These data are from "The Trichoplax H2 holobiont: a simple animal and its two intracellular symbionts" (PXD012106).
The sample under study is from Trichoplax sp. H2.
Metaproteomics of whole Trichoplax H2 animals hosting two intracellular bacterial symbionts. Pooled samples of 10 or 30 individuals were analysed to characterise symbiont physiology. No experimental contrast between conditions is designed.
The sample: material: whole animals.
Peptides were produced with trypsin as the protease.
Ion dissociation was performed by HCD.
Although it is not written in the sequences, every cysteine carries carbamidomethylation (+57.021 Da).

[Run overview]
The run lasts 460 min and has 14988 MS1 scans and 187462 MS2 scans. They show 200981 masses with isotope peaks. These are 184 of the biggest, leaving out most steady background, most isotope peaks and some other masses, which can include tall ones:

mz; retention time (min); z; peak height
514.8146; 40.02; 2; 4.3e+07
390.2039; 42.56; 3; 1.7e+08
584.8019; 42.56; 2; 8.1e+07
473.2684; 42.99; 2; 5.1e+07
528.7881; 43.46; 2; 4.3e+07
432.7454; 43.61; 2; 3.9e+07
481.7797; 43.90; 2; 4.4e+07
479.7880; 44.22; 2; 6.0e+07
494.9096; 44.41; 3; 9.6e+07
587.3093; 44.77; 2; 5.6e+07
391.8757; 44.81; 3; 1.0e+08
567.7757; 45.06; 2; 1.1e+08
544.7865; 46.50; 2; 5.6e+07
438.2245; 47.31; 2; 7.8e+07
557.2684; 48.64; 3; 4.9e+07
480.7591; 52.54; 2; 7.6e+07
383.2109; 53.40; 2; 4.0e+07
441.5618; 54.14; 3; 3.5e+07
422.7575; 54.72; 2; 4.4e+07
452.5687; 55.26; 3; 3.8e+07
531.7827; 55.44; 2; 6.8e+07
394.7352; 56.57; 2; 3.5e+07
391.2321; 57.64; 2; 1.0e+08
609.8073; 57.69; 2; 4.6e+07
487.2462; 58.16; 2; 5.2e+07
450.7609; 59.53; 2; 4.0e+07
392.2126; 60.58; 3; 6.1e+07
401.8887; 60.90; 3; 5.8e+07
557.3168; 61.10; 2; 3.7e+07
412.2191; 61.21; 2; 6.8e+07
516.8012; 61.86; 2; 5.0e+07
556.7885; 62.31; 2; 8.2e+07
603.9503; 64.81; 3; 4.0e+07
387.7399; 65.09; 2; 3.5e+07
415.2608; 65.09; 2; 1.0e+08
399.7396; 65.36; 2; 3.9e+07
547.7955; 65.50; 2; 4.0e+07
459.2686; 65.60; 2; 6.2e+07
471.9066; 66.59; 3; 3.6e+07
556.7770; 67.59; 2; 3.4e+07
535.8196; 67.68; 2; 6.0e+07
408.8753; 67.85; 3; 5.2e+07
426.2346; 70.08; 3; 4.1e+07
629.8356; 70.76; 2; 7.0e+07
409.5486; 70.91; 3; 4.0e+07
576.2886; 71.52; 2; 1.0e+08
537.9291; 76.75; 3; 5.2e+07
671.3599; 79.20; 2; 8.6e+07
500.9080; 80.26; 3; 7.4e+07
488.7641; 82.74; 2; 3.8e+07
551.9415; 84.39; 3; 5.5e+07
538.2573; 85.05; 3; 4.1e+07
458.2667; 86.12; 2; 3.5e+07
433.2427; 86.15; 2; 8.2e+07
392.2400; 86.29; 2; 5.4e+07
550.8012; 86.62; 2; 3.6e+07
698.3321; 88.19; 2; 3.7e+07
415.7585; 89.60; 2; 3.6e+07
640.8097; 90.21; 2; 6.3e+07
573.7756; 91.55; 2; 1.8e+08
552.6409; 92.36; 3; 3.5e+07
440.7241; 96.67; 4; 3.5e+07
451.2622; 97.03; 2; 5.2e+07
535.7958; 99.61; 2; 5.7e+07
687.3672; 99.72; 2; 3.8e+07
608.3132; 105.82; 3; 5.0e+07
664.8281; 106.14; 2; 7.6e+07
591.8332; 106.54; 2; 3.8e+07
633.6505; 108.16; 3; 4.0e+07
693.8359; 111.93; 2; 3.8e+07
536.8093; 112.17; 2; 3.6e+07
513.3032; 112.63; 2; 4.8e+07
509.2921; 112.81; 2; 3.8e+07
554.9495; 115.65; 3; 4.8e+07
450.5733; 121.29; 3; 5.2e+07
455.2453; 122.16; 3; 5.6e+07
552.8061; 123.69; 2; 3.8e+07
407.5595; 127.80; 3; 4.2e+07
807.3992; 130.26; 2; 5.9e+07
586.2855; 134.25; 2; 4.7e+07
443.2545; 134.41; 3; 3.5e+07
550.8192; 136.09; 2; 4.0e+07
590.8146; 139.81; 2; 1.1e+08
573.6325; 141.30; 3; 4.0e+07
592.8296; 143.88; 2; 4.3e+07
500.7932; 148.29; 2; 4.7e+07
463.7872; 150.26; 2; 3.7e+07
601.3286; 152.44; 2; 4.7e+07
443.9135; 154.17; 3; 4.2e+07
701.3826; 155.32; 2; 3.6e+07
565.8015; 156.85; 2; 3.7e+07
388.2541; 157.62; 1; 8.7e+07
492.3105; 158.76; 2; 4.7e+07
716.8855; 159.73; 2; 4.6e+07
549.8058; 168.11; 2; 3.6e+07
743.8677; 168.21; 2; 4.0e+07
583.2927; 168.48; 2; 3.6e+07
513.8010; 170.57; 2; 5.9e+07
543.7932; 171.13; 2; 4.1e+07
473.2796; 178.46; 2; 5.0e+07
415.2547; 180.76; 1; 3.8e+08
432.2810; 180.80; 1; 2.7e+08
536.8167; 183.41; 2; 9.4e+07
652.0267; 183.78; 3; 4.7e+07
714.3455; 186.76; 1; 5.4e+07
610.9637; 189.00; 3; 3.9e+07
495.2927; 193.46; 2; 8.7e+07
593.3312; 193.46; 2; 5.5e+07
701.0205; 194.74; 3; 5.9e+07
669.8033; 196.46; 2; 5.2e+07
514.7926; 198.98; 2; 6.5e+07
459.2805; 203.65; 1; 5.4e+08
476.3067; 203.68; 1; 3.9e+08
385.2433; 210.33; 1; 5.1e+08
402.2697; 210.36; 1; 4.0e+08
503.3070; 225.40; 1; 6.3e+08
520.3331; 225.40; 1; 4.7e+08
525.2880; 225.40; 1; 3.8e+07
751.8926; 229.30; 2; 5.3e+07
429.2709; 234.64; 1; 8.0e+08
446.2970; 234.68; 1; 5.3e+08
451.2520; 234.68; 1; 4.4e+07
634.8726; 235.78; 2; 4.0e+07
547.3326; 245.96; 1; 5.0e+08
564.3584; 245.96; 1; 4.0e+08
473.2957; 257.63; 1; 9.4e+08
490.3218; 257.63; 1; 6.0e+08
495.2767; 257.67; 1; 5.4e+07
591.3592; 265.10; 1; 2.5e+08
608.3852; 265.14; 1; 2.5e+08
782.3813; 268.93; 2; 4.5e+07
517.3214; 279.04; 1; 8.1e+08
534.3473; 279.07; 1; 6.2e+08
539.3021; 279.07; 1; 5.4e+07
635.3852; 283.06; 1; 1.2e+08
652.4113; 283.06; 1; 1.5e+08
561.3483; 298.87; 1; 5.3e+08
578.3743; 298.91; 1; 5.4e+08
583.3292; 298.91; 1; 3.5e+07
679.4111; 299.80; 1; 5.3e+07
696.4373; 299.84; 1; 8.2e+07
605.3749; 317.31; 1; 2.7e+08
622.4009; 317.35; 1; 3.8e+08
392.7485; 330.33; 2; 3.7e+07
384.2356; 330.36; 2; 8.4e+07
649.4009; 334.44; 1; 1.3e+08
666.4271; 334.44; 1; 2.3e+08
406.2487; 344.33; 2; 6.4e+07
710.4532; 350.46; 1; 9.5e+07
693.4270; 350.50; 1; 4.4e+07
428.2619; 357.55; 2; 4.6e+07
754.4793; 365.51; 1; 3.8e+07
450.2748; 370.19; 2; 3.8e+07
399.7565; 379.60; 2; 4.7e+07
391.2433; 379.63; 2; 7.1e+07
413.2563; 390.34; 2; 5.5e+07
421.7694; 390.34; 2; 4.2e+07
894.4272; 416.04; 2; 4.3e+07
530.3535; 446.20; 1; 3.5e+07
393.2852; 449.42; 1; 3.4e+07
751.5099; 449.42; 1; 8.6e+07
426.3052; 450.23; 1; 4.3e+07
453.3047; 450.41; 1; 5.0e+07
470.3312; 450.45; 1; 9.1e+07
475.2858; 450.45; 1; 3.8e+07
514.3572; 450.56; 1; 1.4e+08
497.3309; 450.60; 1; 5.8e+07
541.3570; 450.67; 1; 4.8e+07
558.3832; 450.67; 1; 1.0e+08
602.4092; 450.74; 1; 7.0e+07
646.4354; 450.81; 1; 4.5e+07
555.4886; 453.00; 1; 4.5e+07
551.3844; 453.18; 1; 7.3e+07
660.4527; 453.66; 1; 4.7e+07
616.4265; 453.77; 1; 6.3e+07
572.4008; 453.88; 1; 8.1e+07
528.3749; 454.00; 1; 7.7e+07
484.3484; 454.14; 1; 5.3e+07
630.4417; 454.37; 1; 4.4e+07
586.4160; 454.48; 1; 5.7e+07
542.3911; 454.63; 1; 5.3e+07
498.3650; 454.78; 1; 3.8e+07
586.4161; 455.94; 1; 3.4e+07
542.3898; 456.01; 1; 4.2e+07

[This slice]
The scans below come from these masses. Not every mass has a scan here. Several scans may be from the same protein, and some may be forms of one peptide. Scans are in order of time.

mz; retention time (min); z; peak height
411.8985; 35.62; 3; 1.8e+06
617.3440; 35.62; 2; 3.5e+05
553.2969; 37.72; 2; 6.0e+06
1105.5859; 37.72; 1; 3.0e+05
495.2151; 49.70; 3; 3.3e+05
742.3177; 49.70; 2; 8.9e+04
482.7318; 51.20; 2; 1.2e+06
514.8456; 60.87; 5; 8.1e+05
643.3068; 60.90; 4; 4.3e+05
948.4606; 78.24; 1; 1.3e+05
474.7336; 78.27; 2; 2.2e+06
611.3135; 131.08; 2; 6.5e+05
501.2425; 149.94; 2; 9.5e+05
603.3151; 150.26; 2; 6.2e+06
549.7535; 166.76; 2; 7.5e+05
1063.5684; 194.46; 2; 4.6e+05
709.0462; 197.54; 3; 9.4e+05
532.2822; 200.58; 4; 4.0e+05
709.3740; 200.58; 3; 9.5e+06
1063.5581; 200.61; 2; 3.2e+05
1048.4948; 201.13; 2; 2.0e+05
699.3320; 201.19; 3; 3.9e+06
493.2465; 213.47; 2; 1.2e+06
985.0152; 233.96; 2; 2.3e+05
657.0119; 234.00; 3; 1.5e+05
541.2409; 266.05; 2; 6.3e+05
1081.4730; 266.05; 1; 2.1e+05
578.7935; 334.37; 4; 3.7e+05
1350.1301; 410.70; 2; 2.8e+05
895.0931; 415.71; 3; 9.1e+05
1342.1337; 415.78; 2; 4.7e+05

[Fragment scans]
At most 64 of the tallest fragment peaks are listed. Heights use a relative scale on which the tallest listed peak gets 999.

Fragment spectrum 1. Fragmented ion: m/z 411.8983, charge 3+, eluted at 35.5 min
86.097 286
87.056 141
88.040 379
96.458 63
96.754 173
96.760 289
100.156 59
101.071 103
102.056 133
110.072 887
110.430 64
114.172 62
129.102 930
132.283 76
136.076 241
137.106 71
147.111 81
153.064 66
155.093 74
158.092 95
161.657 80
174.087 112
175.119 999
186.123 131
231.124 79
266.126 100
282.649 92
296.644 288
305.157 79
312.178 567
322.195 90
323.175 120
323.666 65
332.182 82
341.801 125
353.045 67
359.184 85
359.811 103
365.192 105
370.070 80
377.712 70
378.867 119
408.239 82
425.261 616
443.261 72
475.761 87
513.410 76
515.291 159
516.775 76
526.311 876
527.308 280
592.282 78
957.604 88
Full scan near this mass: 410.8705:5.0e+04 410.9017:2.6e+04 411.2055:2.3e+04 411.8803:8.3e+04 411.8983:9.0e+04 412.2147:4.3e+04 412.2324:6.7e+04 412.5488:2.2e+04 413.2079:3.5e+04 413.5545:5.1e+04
Peak annotations: 175.119 = y1; 110.072 = imm. H; 526.311 = y4; 425.261 = y3; 312.178 = y2; 296.644 = b5-NH3++; 86.097 = imm. L/I; 87.056 = imm. N; 101.071 = imm. Q; 266.126 = int. HQ; 158.092 = y1-NH3; 475.761 = y8-H2O++; 408.239 = y3-NH3; 305.157 = b5++; 592.282 = b5-NH3
Interpretation: KHQTNVTLHR (very high)

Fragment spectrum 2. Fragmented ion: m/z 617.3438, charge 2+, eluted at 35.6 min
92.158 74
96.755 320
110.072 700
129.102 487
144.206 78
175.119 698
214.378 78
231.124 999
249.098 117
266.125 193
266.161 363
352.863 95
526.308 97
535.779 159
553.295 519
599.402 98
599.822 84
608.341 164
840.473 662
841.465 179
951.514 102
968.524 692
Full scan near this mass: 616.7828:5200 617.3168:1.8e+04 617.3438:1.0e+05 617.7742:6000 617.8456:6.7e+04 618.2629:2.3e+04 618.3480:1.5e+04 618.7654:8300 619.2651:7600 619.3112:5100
Peak annotations: 110.072 = imm. H; 175.119 = y1; 968.524 = y8; 840.473 = y7; 553.295 = y9++; 266.161 = b2; 266.125 = int. HQ; 608.341 = precursor-H2O++; 526.308 = y4
Interpretation: KHQTNVTLHR (very high)

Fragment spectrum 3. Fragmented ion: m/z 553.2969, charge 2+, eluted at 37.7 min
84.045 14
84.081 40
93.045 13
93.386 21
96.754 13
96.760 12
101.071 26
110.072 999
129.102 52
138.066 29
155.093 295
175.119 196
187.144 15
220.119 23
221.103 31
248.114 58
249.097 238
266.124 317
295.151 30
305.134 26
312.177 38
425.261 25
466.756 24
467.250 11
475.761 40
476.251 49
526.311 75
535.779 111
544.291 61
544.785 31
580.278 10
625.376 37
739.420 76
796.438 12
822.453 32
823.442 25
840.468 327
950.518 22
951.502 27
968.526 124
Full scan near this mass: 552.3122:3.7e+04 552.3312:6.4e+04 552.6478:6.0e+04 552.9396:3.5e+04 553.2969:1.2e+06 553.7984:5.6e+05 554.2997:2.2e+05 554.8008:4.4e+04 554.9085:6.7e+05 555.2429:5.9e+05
Relative to scan 2, this peptide measures about 128.09 Da lighter. The peaks in common include scan 2's y1, y4, y7 and y8.
Peak annotations: 110.072 = imm. H; 840.468 = y7; 266.124 = b2; 249.097 = b2-NH3; 175.119 = y1; 968.526 = y8; 739.420 = y6; 526.311 = y4; 544.291 = precursor-H2O++; 248.114 = b2-H2O; 476.251 = y8-NH3++; 475.761 = y8-H2O++; 312.177 = y2; 625.376 = y5; 822.453 = y7-H2O; 544.785 = precursor-NH3++; 295.151 = y2-NH3; 951.502 = y8-NH3; 101.071 = imm. Q; 425.261 = y3; 823.442 = y7-NH3; 950.518 = y8-H2O; 84.045 = imm. Q-NH3; 580.278 = b5
Interpretation: HQTNVTLHR (very high)

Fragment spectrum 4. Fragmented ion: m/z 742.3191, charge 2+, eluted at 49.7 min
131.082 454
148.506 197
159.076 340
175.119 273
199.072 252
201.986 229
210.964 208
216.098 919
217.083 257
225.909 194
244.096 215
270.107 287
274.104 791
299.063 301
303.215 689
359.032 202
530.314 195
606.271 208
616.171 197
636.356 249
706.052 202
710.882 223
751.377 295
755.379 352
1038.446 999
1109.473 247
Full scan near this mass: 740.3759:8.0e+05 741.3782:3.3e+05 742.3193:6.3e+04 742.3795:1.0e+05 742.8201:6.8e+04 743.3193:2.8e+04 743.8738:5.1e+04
Peak annotations: 1038.446 = y9; 274.104 = b3; 303.215 = y2; 131.082 = a2; 159.076 = b2; 751.377 = y6; 217.083 = int. DT; 199.072 = int. DT-H2O; 636.356 = y5; 1109.473 = y10; 244.096 = int. AGD
Interpretation: SADTAGDDDAFDRK (very high)

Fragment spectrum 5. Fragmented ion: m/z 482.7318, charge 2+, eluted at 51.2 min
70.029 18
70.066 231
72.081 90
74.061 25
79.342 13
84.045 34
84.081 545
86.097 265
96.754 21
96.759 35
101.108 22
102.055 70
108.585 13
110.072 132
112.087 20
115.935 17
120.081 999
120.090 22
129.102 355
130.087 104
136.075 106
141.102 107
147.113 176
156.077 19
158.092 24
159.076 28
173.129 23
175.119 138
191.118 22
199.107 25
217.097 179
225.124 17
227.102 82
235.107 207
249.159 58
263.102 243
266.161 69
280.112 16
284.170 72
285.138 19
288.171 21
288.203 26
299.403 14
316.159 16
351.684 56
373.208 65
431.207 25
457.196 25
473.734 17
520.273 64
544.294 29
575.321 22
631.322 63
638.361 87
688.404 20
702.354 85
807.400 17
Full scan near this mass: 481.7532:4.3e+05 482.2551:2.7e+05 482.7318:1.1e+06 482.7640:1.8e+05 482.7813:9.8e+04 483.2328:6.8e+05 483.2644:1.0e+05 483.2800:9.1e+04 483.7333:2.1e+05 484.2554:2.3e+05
Peak annotations: 120.081 = imm. F; 84.081 = imm. K-NH3; 129.102 = y1-H2O; 86.097 = imm. L/I; 263.102 = b2; 235.107 = a2; 147.113 = y1; 110.072 = imm. H; 130.087 = y1-NH3; 638.361 = y6-CH4SO; 702.354 = y6; 284.170 = y2; 266.161 = y2-H2O; 631.322 = y5; 351.684 = y6++; 544.294 = y4; 159.076 = int. AS; 431.207 = y3; 101.108 = imm. K
Interpretation: FDASIM[+15.9949]HK (very high)

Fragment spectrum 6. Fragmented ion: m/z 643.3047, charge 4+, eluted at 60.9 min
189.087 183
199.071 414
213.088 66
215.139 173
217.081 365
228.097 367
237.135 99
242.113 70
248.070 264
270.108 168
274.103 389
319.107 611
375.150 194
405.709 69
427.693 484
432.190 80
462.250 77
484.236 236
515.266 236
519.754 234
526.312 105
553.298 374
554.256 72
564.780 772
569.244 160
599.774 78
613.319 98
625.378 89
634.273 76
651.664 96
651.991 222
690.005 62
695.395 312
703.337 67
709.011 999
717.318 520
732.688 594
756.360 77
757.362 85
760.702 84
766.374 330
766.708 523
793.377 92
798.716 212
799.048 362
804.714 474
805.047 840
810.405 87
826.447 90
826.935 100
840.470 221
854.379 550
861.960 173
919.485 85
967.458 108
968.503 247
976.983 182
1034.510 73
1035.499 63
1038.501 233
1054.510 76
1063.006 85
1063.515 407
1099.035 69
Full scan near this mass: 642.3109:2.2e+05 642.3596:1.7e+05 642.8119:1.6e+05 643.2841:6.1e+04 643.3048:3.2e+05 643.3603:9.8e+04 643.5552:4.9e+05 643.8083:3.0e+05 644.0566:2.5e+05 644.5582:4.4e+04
Compared with scan 2, the neutral mass is about 1336.52 Da heavier. Shared peaks include scan 2's y4, y7 and y9++.
Peak annotations: 709.011 = y18+++; 805.047 = y21+++ isotope; 732.688 = y19+++; 766.708 = y20+++ isotope; 804.714 = y21+++; 274.103 = b3; 553.298 = y9++; 766.374 = y20+++; 695.395 = y11++; 840.470 = y7; 375.150 = b4; 976.983 = y16++; 861.960 = y14++; 526.312 = y4; 613.319 = y15+++; 651.664 = y16+++; 826.447 = y13++; 625.378 = y5; 919.485 = y15++; 1063.006 = y18++; 1054.510 = y18-NH3++; 1034.510 = y17++; 690.005 = y17+++
Interpretation: SADTAGDDDAFDRKHQTNVTLHR (very high)

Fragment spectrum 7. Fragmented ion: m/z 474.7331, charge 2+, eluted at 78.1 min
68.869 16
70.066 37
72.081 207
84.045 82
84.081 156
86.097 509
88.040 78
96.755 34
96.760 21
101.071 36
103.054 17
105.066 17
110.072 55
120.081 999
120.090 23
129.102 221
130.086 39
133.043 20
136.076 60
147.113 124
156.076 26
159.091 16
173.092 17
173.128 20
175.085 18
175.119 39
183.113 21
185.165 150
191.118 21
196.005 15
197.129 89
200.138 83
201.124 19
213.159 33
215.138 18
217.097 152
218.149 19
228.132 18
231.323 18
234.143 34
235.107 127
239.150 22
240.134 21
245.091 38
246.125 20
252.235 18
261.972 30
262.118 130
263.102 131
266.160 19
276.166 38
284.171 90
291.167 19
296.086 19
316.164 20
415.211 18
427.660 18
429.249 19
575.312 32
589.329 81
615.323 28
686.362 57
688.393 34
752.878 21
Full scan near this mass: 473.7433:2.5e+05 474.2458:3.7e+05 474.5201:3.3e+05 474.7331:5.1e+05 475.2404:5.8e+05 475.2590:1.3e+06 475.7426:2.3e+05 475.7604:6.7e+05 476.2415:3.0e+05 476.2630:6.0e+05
Against scan 5, this peptide measures about 16.00 Da lighter. The peaks in common include scan 5's b2, y1 and y2. Moved by the same mass: scan 5's y3 to 415.211, y5 to 615.323, y6 to 686.362.
Peak annotations: 120.081 = imm. F; 86.097 = imm. L/I; 129.102 = y1-H2O; 84.081 = imm. K-NH3; 263.102 = b2; 235.107 = a2; 147.113 = y1; 284.171 = y2; 88.040 = imm. D; 686.362 = y6; 110.072 = imm. H; 130.086 = y1-NH3; 245.091 = b2-H2O; 615.323 = y5; 183.113 = int. SI-H2O; 173.128 = int. SI-CO; 266.160 = y2-H2O; 201.124 = int. SI; 415.211 = y3
Interpretation: FDASIMHK (very high)

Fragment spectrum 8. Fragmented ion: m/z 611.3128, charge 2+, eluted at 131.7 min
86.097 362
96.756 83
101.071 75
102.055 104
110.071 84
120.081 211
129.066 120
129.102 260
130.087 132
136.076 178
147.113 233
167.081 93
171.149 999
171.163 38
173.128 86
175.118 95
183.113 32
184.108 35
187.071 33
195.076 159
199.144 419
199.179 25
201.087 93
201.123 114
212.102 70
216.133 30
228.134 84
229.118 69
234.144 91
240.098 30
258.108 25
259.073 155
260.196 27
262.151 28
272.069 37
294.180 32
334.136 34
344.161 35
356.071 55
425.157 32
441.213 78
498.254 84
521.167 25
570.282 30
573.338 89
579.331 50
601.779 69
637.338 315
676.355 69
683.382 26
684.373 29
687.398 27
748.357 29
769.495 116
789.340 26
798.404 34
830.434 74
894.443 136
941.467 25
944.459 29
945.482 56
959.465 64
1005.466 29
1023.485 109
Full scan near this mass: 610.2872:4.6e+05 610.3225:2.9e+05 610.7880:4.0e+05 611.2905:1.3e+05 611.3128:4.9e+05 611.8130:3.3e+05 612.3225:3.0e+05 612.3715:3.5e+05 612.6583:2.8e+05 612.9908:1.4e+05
Peak annotations: 171.149 = a2; 199.144 = b2; 637.338 = y5; 129.102 = y1-H2O; 147.113 = y1; 120.081 = imm. F; 894.443 = y8; 130.087 = y1-NH3; 129.066 = int. GA; 201.123 = int. VE-CO; 1023.485 = y9; 102.055 = imm. E; 201.087 = int. AE; 573.338 = y5-CH4SO; 441.213 = y3; 101.071 = int. GA-CO; 830.434 = y8-CH4SO; 229.118 = int. VE; 344.161 = int. PVM[+15.9949]; 187.071 = int. EG; 294.180 = y2; 240.098 = int. EGA-H2O; 1005.466 = y9-H2O; 258.108 = int. EGA
Interpretation: VVEGAEPVM[+15.9949]FK (very high)

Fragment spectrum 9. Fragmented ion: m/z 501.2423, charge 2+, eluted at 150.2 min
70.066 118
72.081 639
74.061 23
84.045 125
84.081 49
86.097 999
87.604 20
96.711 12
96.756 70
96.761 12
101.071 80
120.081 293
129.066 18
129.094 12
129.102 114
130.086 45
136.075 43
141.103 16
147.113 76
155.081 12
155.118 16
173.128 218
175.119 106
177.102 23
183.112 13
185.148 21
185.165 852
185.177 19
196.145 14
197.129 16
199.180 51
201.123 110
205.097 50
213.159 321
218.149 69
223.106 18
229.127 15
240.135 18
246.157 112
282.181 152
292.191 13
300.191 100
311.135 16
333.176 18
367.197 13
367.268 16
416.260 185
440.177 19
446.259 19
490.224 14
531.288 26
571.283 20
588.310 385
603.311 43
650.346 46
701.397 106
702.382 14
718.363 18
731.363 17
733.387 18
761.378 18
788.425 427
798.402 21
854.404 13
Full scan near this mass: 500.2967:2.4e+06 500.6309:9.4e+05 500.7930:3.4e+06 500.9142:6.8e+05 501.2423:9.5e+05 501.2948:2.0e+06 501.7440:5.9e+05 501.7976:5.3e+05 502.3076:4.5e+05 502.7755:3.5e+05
Peak annotations: 86.097 = imm. L/I; 120.081 = imm. F; 129.102 = y1-H2O; 201.123 = y2-NH3; 147.113 = y1; 218.149 = y2; 205.097 = b2; 84.081 = imm. K-NH3; 650.346 = y6; 130.086 = y1-NH3; 177.102 = a2; 446.259 = y4; 733.387 = y7-CH4SO; 333.176 = y3; 854.404 = y8
Interpretation: FGM[+15.9949]GFLDAK (very high)
Probable second peptide in the scan: VLSIGDGIAR, 2+, precursor 500.79. Ions: 175.119 = y1; 213.159 = b2; 246.157 = y2; 300.191 = b3; 416.260 = y4; 531.288 = y5; 588.310 = y6; 701.397 = y7; 788.425 = y8

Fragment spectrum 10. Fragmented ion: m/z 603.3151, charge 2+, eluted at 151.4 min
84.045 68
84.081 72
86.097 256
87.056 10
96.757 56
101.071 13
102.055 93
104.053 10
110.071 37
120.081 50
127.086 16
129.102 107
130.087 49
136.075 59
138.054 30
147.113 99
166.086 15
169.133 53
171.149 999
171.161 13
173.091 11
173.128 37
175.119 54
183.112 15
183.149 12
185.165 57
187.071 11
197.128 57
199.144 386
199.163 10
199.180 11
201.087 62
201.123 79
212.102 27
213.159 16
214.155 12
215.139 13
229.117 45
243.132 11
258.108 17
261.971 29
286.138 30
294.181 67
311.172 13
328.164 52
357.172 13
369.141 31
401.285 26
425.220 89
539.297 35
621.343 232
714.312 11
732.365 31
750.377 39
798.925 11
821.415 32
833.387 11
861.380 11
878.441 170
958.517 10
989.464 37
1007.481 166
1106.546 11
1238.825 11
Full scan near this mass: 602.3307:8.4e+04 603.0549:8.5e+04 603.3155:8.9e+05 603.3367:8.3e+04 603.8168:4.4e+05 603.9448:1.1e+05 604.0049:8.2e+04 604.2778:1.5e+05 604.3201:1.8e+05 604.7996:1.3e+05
Relative to scan 8, the neutral mass is about 16.00 Da lighter. The peaks in common include scan 8's b2, y1 and y2. Shifted by that mass: that scan's y3 to 425.220, y5 to 621.343, y8 to 878.441, y9 to 1007.481.
Peak annotations: 171.149 = a2; 199.144 = b2; 621.343 = y5; 878.441 = y8; 1007.481 = y9; 129.102 = y1-H2O; 147.113 = y1; 102.055 = imm. E; 425.220 = y3; 201.123 = int. VE-CO; 84.081 = imm. K-NH3; 84.045 = imm. E-H2O; 294.181 = y2; 201.087 = int. AE; 197.128 = int. PV; 169.133 = int. PV-CO; 120.081 = imm. F; 130.087 = y1-NH3; 229.117 = int. VE; 750.377 = y6; 989.464 = y9-H2O; 821.415 = y7; 732.365 = y6-H2O; 286.138 = int. VEG; 258.108 = int. EGA; 311.172 = y5++; 187.071 = int. EG; 1106.546 = y10; 173.091 = int. AE-CO; 104.053 = imm. M
Interpretation: VVEGAEPVMFK (very high)

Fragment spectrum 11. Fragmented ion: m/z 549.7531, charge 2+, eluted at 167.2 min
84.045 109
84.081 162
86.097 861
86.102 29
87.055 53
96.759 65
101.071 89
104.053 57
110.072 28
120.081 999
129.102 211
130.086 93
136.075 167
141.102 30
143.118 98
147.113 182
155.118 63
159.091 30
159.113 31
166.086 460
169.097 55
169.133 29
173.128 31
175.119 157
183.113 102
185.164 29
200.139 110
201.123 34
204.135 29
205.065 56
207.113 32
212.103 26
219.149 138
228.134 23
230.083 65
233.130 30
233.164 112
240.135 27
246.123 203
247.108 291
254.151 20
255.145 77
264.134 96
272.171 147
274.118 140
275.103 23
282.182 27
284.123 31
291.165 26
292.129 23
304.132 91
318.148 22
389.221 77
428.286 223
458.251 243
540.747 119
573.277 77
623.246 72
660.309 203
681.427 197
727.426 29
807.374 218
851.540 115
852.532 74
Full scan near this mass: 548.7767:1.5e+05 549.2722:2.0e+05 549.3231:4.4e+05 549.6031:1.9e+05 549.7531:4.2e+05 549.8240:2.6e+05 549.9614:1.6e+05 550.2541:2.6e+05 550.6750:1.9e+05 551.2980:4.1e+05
Peak annotations: 120.081 = imm. F; 458.251 = y3; 807.374 = y6; 660.309 = y5; 136.075 = imm. Y; 175.119 = y1; 272.171 = y2; 274.118 = b2-H2O; 540.747 = precursor-H2O++; 84.045 = imm. Q-NH3; 264.134 = a2; 101.071 = a1; 255.145 = y2-NH3; 573.277 = y4; 623.246 = b5-H2O; 159.091 = imm. W; 292.129 = b2; 275.103 = b2-NH3
Interpretation: QYFSDWPR (very high)
Probable second peptide in the scan: VM[+15.9949]GIGPVPAIK, 2+, precursor 549.32. Ions: 147.113 = y1; 247.108 = b2; 304.132 = b3; 428.286 = y4; 681.427 = y7; 851.540 = y9

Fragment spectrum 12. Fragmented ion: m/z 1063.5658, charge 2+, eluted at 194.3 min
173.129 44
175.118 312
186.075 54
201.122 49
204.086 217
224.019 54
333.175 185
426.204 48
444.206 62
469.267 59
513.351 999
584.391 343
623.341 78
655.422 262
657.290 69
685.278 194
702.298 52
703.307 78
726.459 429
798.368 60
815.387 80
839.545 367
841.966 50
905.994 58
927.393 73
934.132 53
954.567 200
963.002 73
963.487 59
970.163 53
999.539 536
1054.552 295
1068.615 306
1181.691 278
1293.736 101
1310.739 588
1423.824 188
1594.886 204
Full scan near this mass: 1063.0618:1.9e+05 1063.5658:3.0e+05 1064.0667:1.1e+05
Peak annotations: 513.351 = y4; 1310.739 = y12; 726.459 = y7; 839.545 = y8; 584.391 = y5; 175.118 = y1; 1068.615 = y10; 1054.552 = precursor-NH3++; 1181.691 = y11; 655.422 = y6; 1594.886 = y15; 954.567 = y9; 685.278 = b7-NH3; 1423.824 = y13; 815.387 = b8; 703.307 = b7 isotope; 927.393 = b9-NH3; 963.002 = y18++; 444.206 = b4; 798.368 = b8-NH3; 702.298 = b7; 201.122 = b2; 426.204 = b4-H2O; 173.129 = a2
Interpretation: LSDQSGNIEINDIAAAPLKR via the M+1 peak (very high)

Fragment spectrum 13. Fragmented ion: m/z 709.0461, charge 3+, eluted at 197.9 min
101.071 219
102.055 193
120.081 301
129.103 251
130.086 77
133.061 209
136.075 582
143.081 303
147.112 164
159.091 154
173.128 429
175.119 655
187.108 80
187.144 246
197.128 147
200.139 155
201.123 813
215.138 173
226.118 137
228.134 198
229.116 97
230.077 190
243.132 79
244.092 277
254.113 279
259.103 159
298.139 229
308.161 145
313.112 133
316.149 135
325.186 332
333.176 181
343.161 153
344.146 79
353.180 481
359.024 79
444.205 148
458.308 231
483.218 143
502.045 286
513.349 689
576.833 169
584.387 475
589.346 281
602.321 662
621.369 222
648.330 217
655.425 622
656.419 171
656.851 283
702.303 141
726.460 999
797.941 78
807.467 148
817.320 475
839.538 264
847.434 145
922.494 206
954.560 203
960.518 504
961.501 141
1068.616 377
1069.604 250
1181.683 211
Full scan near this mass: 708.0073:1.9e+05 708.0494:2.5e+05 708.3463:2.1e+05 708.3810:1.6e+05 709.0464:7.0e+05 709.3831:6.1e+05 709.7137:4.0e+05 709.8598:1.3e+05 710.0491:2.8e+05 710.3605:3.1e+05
Peak annotations: 726.460 = y7; 201.123 = b2; 513.349 = y4; 175.119 = y1; 655.425 = y6; 584.387 = y5; 173.128 = a2; 1068.616 = y10; 839.538 = y8; 298.139 = b3-H2O; 101.071 = imm. Q; 1181.683 = y11; 954.560 = y9; 102.055 = imm. E; 259.103 = int. SGN; 200.139 = y3-NH3++; 343.161 = int. IND; 444.205 = b4; 702.303 = b7; 316.149 = b3; 797.941 = y15++
Interpretation: LSDQSGNIEINDIAAAPLKR (very high)

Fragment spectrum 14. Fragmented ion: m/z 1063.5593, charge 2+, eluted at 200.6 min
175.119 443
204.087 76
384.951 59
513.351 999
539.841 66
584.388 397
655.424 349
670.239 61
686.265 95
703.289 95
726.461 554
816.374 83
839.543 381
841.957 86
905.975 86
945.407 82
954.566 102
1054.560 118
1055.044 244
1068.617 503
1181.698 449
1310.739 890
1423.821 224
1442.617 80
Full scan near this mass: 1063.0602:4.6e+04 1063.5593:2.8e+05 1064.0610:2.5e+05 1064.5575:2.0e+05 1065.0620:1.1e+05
Compared with scan 13, this peptide measures about 0.99 Da heavier. Shared peaks include that scan's y4, y5, y6, y7, y8, y9, y10 and y11. Shifted by that mass: that scan's b7 to 703.289.
Peak annotations: 513.351 = y4; 1310.739 = y12; 726.461 = y7; 1068.617 = y10; 1181.698 = y11; 175.119 = y1; 584.388 = y5; 839.543 = y8; 655.424 = y6; 1055.044 = precursor-NH3++; 1423.821 = y13; 1054.560 = precursor-H2O++; 954.566 = y9; 703.289 = b7; 686.265 = b7-NH3; 905.975 = y17++; 841.957 = y16++; 816.374 = b8; 945.407 = b9
Interpretation: LSDQSGN[+0.9840]IEINDIAAAPLKR (high)

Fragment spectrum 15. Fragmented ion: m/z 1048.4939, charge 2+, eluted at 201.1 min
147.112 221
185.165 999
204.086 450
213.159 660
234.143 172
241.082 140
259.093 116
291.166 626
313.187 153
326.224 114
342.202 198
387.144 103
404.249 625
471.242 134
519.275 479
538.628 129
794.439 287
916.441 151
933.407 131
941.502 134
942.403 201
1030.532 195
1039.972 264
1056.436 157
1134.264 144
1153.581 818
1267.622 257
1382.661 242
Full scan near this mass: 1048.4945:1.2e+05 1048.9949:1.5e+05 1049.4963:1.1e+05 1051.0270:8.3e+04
Peak annotations: 185.165 = a2; 1153.581 = y10; 213.159 = b2; 291.166 = y3; 404.249 = y4; 519.275 = y5; 794.439 = y7; 1039.972 = precursor-NH3++; 1267.622 = y11; 1382.661 = y12; 147.112 = y1; 942.403 = y16++; 342.202 = b3; 234.143 = y2; 241.082 = int. EE-H2O; 471.242 = b4; 941.502 = y8; 933.407 = y16-H2O++; 259.093 = int. EE
Interpretation: VIEEQDDNPDFFKDLGSK (very high)

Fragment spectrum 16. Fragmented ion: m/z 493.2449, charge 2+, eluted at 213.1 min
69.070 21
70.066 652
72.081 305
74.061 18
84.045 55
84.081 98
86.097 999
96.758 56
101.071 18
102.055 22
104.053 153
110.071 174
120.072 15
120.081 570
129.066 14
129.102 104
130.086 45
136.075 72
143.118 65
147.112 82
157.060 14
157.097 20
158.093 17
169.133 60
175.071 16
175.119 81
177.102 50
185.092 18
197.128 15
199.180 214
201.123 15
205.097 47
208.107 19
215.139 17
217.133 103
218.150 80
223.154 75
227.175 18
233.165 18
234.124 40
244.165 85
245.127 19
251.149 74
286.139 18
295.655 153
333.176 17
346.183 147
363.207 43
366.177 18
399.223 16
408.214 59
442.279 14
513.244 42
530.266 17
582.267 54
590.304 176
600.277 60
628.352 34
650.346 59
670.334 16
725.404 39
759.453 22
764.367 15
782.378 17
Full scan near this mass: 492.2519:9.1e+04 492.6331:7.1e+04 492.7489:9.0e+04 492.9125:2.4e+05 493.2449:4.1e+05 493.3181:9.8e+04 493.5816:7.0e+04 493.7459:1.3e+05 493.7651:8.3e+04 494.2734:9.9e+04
Compared with scan 9, this peptide measures about 15.99 Da lighter. Shared peaks include that scan's b2, y1, y2, y3 and y6.
Peak annotations: 86.097 = imm. L/I; 120.081 = imm. F; 104.053 = imm. M; 129.102 = y1-H2O; 84.081 = imm. K-NH3; 147.112 = y1; 218.150 = y2; 650.346 = y6; 177.102 = a2; 205.097 = b2; 130.086 = y1-NH3; 333.176 = y3; 764.367 = y7-NH3; 201.123 = y2-NH3
Interpretation: FGMGFLDAK (very high)
Probable second peptide in the scan: HIDFSLSSPFGGGR, 3+, precursor 492.91. Ions: 175.119 = y1; 251.149 = b2; 346.183 = y4; 366.177 = b3; 513.244 = b4; 590.304 = y6; 600.277 = b5

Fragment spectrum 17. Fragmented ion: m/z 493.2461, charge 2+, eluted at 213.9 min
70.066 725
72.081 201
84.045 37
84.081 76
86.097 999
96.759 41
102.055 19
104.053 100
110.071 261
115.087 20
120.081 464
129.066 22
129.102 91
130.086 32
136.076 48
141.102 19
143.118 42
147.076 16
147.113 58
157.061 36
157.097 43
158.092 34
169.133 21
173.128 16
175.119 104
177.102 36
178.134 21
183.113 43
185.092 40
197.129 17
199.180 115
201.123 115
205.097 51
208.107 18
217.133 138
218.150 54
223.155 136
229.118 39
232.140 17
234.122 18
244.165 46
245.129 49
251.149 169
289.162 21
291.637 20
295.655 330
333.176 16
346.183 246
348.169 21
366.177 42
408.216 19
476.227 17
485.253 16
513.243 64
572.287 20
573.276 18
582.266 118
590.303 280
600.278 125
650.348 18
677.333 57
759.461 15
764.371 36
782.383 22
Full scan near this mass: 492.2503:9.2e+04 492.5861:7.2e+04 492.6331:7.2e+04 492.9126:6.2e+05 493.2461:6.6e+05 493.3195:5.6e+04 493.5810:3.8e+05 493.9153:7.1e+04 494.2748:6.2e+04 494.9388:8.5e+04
The same precursor as scan 16. The peaks in common include scan 16's b2, y1, y2, y3 and y6.
Peak annotations: 86.097 = imm. L/I; 120.081 = imm. F; 201.123 = y2-NH3; 104.053 = imm. M; 129.102 = y1-H2O; 84.081 = imm. K-NH3; 147.113 = y1; 218.150 = y2; 205.097 = b2; 177.102 = a2; 764.371 = y7-NH3; 130.086 = y1-NH3; 650.348 = y6; 333.176 = y3
Interpretation: FGMGFLDAK (very high)
Probable second peptide in the scan: HIDFSLSSPFGGGR, 3+, precursor 492.91. Ions: 175.119 = y1; 232.140 = y2; 251.149 = b2; 289.162 = y3; 346.183 = y4; 366.177 = b3; 513.243 = b4; 590.303 = y6; 600.278 = b5; 677.333 = y7

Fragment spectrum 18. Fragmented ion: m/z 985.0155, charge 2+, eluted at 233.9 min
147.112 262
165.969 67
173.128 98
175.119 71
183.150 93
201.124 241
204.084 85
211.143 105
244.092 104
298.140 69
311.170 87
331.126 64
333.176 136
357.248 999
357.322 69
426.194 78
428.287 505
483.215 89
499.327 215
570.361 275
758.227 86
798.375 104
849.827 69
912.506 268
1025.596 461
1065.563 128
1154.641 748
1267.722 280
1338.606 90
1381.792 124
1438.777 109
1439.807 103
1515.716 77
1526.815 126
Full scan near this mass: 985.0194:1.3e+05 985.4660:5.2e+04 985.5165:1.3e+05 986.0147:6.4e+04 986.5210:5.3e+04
Against scan 13, the neutral mass is about 156.10 Da lighter. Recurring here: that scan's b2. Shifted by that mass: that scan's y4 to 357.248 (y3 here), y5 to 428.287 (y4 here), y6 to 499.327 (y5 here), y7 to 570.361 (y6 here), y10 to 912.506 (y9 here).
Peak annotations: 357.248 = y3; 1154.641 = y11; 428.287 = y4; 1025.596 = y10; 1267.722 = y12; 570.361 = y6; 912.506 = y9; 147.112 = y1; 201.124 = b2; 499.327 = y5; 1438.777 = y14; 211.143 = int. PL; 244.092 = int. DQ; 173.128 = a2; 183.150 = int. PL-CO; 311.170 = int. AAAP; 426.194 = b4-H2O; 298.140 = b3-H2O; 331.126 = int. SDQ
Interpretation: LSDQSGNIEINDIAAAPLK (very high)

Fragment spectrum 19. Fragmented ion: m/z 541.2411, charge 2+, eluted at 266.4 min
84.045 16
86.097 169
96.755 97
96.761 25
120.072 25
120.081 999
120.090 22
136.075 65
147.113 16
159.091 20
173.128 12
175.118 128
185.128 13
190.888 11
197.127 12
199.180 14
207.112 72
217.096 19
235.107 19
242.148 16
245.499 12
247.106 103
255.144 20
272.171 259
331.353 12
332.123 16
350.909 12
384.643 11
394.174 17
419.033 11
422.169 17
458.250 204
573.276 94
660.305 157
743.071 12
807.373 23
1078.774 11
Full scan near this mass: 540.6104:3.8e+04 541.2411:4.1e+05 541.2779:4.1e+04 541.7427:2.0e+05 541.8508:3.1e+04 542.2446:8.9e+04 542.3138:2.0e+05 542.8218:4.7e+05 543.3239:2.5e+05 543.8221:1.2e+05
Relative to scan 11, the neutral mass is about 17.02 Da lighter. Recurring here: that scan's y1, y2, y3, y4, y5 and y6.
Peak annotations: 120.081 = imm. F; 272.171 = y2; 458.250 = y3; 660.305 = y5; 175.118 = y1; 247.106 = a2; 573.276 = y4; 207.112 = int. FS-CO; 136.075 = imm. Y; 807.373 = y6; 255.144 = y2-NH3; 159.091 = imm. W; 235.107 = int. FS; 217.096 = int. FS-H2O; 422.169 = b3; 394.174 = a3; 84.045 = a1
Interpretation: [-17.0265]-QYFSDWPR (very high)

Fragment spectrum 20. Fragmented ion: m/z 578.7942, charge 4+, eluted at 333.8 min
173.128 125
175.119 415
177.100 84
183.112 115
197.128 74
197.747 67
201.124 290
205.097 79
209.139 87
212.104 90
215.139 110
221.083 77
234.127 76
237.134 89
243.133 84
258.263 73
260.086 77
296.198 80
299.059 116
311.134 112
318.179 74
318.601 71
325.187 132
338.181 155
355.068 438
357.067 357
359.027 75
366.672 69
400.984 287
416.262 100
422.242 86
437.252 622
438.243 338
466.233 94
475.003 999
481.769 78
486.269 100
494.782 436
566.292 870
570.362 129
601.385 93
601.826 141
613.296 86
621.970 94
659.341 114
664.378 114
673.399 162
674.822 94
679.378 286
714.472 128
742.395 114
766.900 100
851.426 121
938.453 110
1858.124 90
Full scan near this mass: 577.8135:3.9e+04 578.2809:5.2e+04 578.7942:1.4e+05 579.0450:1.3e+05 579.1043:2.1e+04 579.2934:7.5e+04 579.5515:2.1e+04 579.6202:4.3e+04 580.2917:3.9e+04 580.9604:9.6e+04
Peak annotations: 566.292 = y4; 437.252 = y3; 494.782 = b9++; 175.119 = y1; 438.243 = b8++; 679.378 = y5; 338.181 = y2; 601.826 = b11++; 325.187 = int. PNL; 851.426 = y7; 659.341 = b12++; 664.378 = b6; 938.453 = y8; 215.139 = int. IE-CO; 486.269 = b9-NH3++; 212.104 = int. PN; 237.134 = b2; 209.139 = a2; 243.133 = int. IE; 260.086 = int. DGS
Interpretation: HVKVEAPNLVDDGSGDIEVYR (very high)

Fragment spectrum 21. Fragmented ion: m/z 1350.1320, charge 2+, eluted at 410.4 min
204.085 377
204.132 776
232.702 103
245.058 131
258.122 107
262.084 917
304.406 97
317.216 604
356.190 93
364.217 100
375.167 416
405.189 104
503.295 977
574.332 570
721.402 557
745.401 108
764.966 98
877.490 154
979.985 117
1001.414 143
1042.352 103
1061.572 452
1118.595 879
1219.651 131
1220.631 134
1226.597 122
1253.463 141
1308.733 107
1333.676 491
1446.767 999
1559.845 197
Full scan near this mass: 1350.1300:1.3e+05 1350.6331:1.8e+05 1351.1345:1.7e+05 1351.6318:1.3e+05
Peak annotations: 1446.767 = y14; 503.295 = y4; 262.084 = b2; 1118.595 = y11; 204.132 = y2; 317.216 = y3; 574.332 = y5; 721.402 = y6; 1333.676 = y13; 1061.572 = y10; 375.167 = b3; 1559.845 = y15; 877.490 = y8; 1219.651 = y12; 245.058 = b2-NH3; 258.122 = int. AW; 405.189 = int. FAW
Interpretation: NM[+15.9949]LNNDDCFILNTGPSGVFAWIGK (very high)

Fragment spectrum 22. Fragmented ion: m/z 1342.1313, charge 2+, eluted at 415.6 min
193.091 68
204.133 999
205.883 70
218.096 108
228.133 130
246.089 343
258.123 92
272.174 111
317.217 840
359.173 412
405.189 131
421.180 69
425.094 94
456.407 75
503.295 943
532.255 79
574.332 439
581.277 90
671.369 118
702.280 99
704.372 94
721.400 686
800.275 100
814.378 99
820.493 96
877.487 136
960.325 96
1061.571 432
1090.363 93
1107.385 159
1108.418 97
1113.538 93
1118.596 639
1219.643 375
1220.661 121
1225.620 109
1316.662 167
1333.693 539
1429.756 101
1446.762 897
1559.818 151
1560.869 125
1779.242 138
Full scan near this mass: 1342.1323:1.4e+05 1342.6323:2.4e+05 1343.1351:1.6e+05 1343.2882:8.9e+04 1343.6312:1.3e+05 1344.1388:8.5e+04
Compared with scan 21, this peptide measures about 16.00 Da lighter. Shared peaks include scan 21's y5, y6, y8, y10, y11, y12, y13 and y14. Moved by the same mass: that scan's b2 to 246.089, b3 to 359.173.
Peak annotations: 204.133 = y2; 503.295 = y4; 1446.762 = y14; 317.217 = y3; 721.400 = y6; 1118.596 = y11; 1333.693 = y13; 574.332 = y5; 1061.571 = y10; 359.173 = b3; 1219.643 = y12; 246.089 = b2; 1316.662 = y13-NH3; 1107.385 = b9-NH3; 877.487 = y8; 405.189 = int. FAW; 228.133 = int. LN; 218.096 = a2; 702.280 = b6; 704.372 = y6-NH3; 258.123 = int. AW
Interpretation: NMLNNDDCFILNTGPSGVFAWIGK (very high)

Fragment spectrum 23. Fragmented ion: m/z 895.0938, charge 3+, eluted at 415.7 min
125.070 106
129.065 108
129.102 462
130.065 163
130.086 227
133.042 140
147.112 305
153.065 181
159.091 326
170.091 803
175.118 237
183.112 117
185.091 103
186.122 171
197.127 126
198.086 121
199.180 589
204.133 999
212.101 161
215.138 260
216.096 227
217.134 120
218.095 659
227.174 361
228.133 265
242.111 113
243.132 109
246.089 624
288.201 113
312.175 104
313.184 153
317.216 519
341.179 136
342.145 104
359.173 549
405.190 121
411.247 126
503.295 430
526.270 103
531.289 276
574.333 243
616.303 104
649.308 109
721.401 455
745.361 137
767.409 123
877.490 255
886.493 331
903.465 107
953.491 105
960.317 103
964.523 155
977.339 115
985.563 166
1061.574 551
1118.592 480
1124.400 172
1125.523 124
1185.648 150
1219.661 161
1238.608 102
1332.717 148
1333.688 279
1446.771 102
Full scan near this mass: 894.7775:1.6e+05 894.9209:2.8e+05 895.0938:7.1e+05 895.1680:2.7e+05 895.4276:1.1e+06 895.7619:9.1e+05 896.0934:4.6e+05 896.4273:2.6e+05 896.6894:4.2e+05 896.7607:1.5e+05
The same neutral mass as scan 22, in a different charge state and at about the same time. Shared peaks include scan 22's y4, y5, y6, y8, y10, y11, y13 and y14.
Peak annotations: 204.133 = y2; 218.095 = a2; 246.089 = b2; 199.180 = int. IL-CO; 1061.574 = y10; 359.173 = b3; 317.216 = y3; 1118.592 = y11; 129.102 = y1-H2O; 721.401 = y6; 503.295 = y4; 227.174 = int. IL; 159.091 = imm. W; 147.112 = y1; 1333.688 = y13; 531.289 = y10++; 228.133 = int. LN; 877.490 = y8; 574.333 = y5; 216.096 = int. NT; 130.086 = y1-NH3; 1124.400 = b9; 186.122 = y2-H2O; 964.523 = y9; 133.042 = imm. C(cam); 341.179 = int. PSGV; 198.086 = int. NT-H2O; 405.190 = int. FAW; 977.339 = b8; 242.111 = int. GPS; 342.145 = b3-NH3; 185.091 = int. PS; 960.317 = b8-NH3; 1446.771 = y14
Interpretation: NMLNNDDCFILNTGPSGVFAWIGK (very high)

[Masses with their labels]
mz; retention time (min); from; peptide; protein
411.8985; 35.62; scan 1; KHQTNVTLHR; HP domain-containing protein (B3RRZ6)
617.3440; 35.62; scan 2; KHQTNVTLHR; HP domain-containing protein (B3RRZ6)
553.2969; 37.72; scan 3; HQTNVTLHR; HP domain-containing protein (B3RRZ6)
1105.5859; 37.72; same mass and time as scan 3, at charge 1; HQTNVTLHR; HP domain-containing protein (B3RRZ6)
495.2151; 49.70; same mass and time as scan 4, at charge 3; SADTAGDDDAFDRK; HP domain-containing protein (B3RRZ6)
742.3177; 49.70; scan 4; SADTAGDDDAFDRK; HP domain-containing protein (B3RRZ6)
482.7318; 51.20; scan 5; FDASIM[+15.9949]HK; HP domain-containing protein (B3RRZ6)
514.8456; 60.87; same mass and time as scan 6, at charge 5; SADTAGDDDAFDRKHQTNVTLHR; HP domain-containing protein (B3RRZ6)
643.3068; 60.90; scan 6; SADTAGDDDAFDRKHQTNVTLHR; HP domain-containing protein (B3RRZ6)
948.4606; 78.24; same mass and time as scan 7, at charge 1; FDASIMHK; HP domain-containing protein (B3RRZ6)
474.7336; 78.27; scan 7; FDASIMHK; HP domain-containing protein (B3RRZ6)
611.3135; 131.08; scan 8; VVEGAEPVM[+15.9949]FK; HP domain-containing protein (B3RRZ6)
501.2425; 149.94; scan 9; FGM[+15.9949]GFLDAK; HP domain-containing protein (B3RRZ6)
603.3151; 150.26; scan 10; VVEGAEPVMFK; HP domain-containing protein (B3RRZ6)
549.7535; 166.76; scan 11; QYFSDWPR; HP domain-containing protein (B3RRZ6)
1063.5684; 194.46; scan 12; LSDQSGNIEINDIAAAPLKR via the M+1 peak; HP domain-containing protein (B3RRZ6)
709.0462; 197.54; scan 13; LSDQSGNIEINDIAAAPLKR; HP domain-containing protein (B3RRZ6)
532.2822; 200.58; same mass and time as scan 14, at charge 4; LSDQSGN[+0.9840]IEINDIAAAPLKR; HP domain-containing protein (B3RRZ6)
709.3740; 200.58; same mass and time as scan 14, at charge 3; LSDQSGN[+0.9840]IEINDIAAAPLKR; HP domain-containing protein (B3RRZ6)
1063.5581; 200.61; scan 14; LSDQSGN[+0.9840]IEINDIAAAPLKR; HP domain-containing protein (B3RRZ6)
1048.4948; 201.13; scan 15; VIEEQDDNPDFFKDLGSK; HP domain-containing protein (B3RRZ6)
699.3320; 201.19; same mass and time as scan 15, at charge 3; VIEEQDDNPDFFKDLGSK; HP domain-containing protein (B3RRZ6)
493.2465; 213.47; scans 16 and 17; FGMGFLDAK; HP domain-containing protein (B3RRZ6)
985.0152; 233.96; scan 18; LSDQSGNIEINDIAAAPLK; HP domain-containing protein (B3RRZ6)
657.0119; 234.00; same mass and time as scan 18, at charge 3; LSDQSGNIEINDIAAAPLK; HP domain-containing protein (B3RRZ6)
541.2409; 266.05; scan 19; [-17.0265]-QYFSDWPR; HP domain-containing protein (B3RRZ6)
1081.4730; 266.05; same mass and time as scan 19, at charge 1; [-17.0265]-QYFSDWPR; HP domain-containing protein (B3RRZ6)
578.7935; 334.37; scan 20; HVKVEAPNLVDDGSGDIEVYR; HP domain-containing protein (B3RRZ6)
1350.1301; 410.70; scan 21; NM[+15.9949]LNNDDCFILNTGPSGVFAWIGK; HP domain-containing protein (B3RRZ6)
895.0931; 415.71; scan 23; NMLNNDDCFILNTGPSGVFAWIGK; HP domain-containing protein (B3RRZ6)
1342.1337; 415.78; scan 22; NMLNNDDCFILNTGPSGVFAWIGK; HP domain-containing protein (B3RRZ6)

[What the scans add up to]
- Scans 1, 2, 3, 4, 5, 6, 7, 8, 9, 10, 11, 12, 13, 14, 15, 16, 17, 18, 19, 20, 21, 22 and 23: 13 peptides of HP domain-containing protein (TRIADDRAFT_54421, B3RRZ6, Trichoplax adhaerens). These scans cover residues 231-248, 254-320, 333-341, 352-370 and 393-421 of its 834 residues.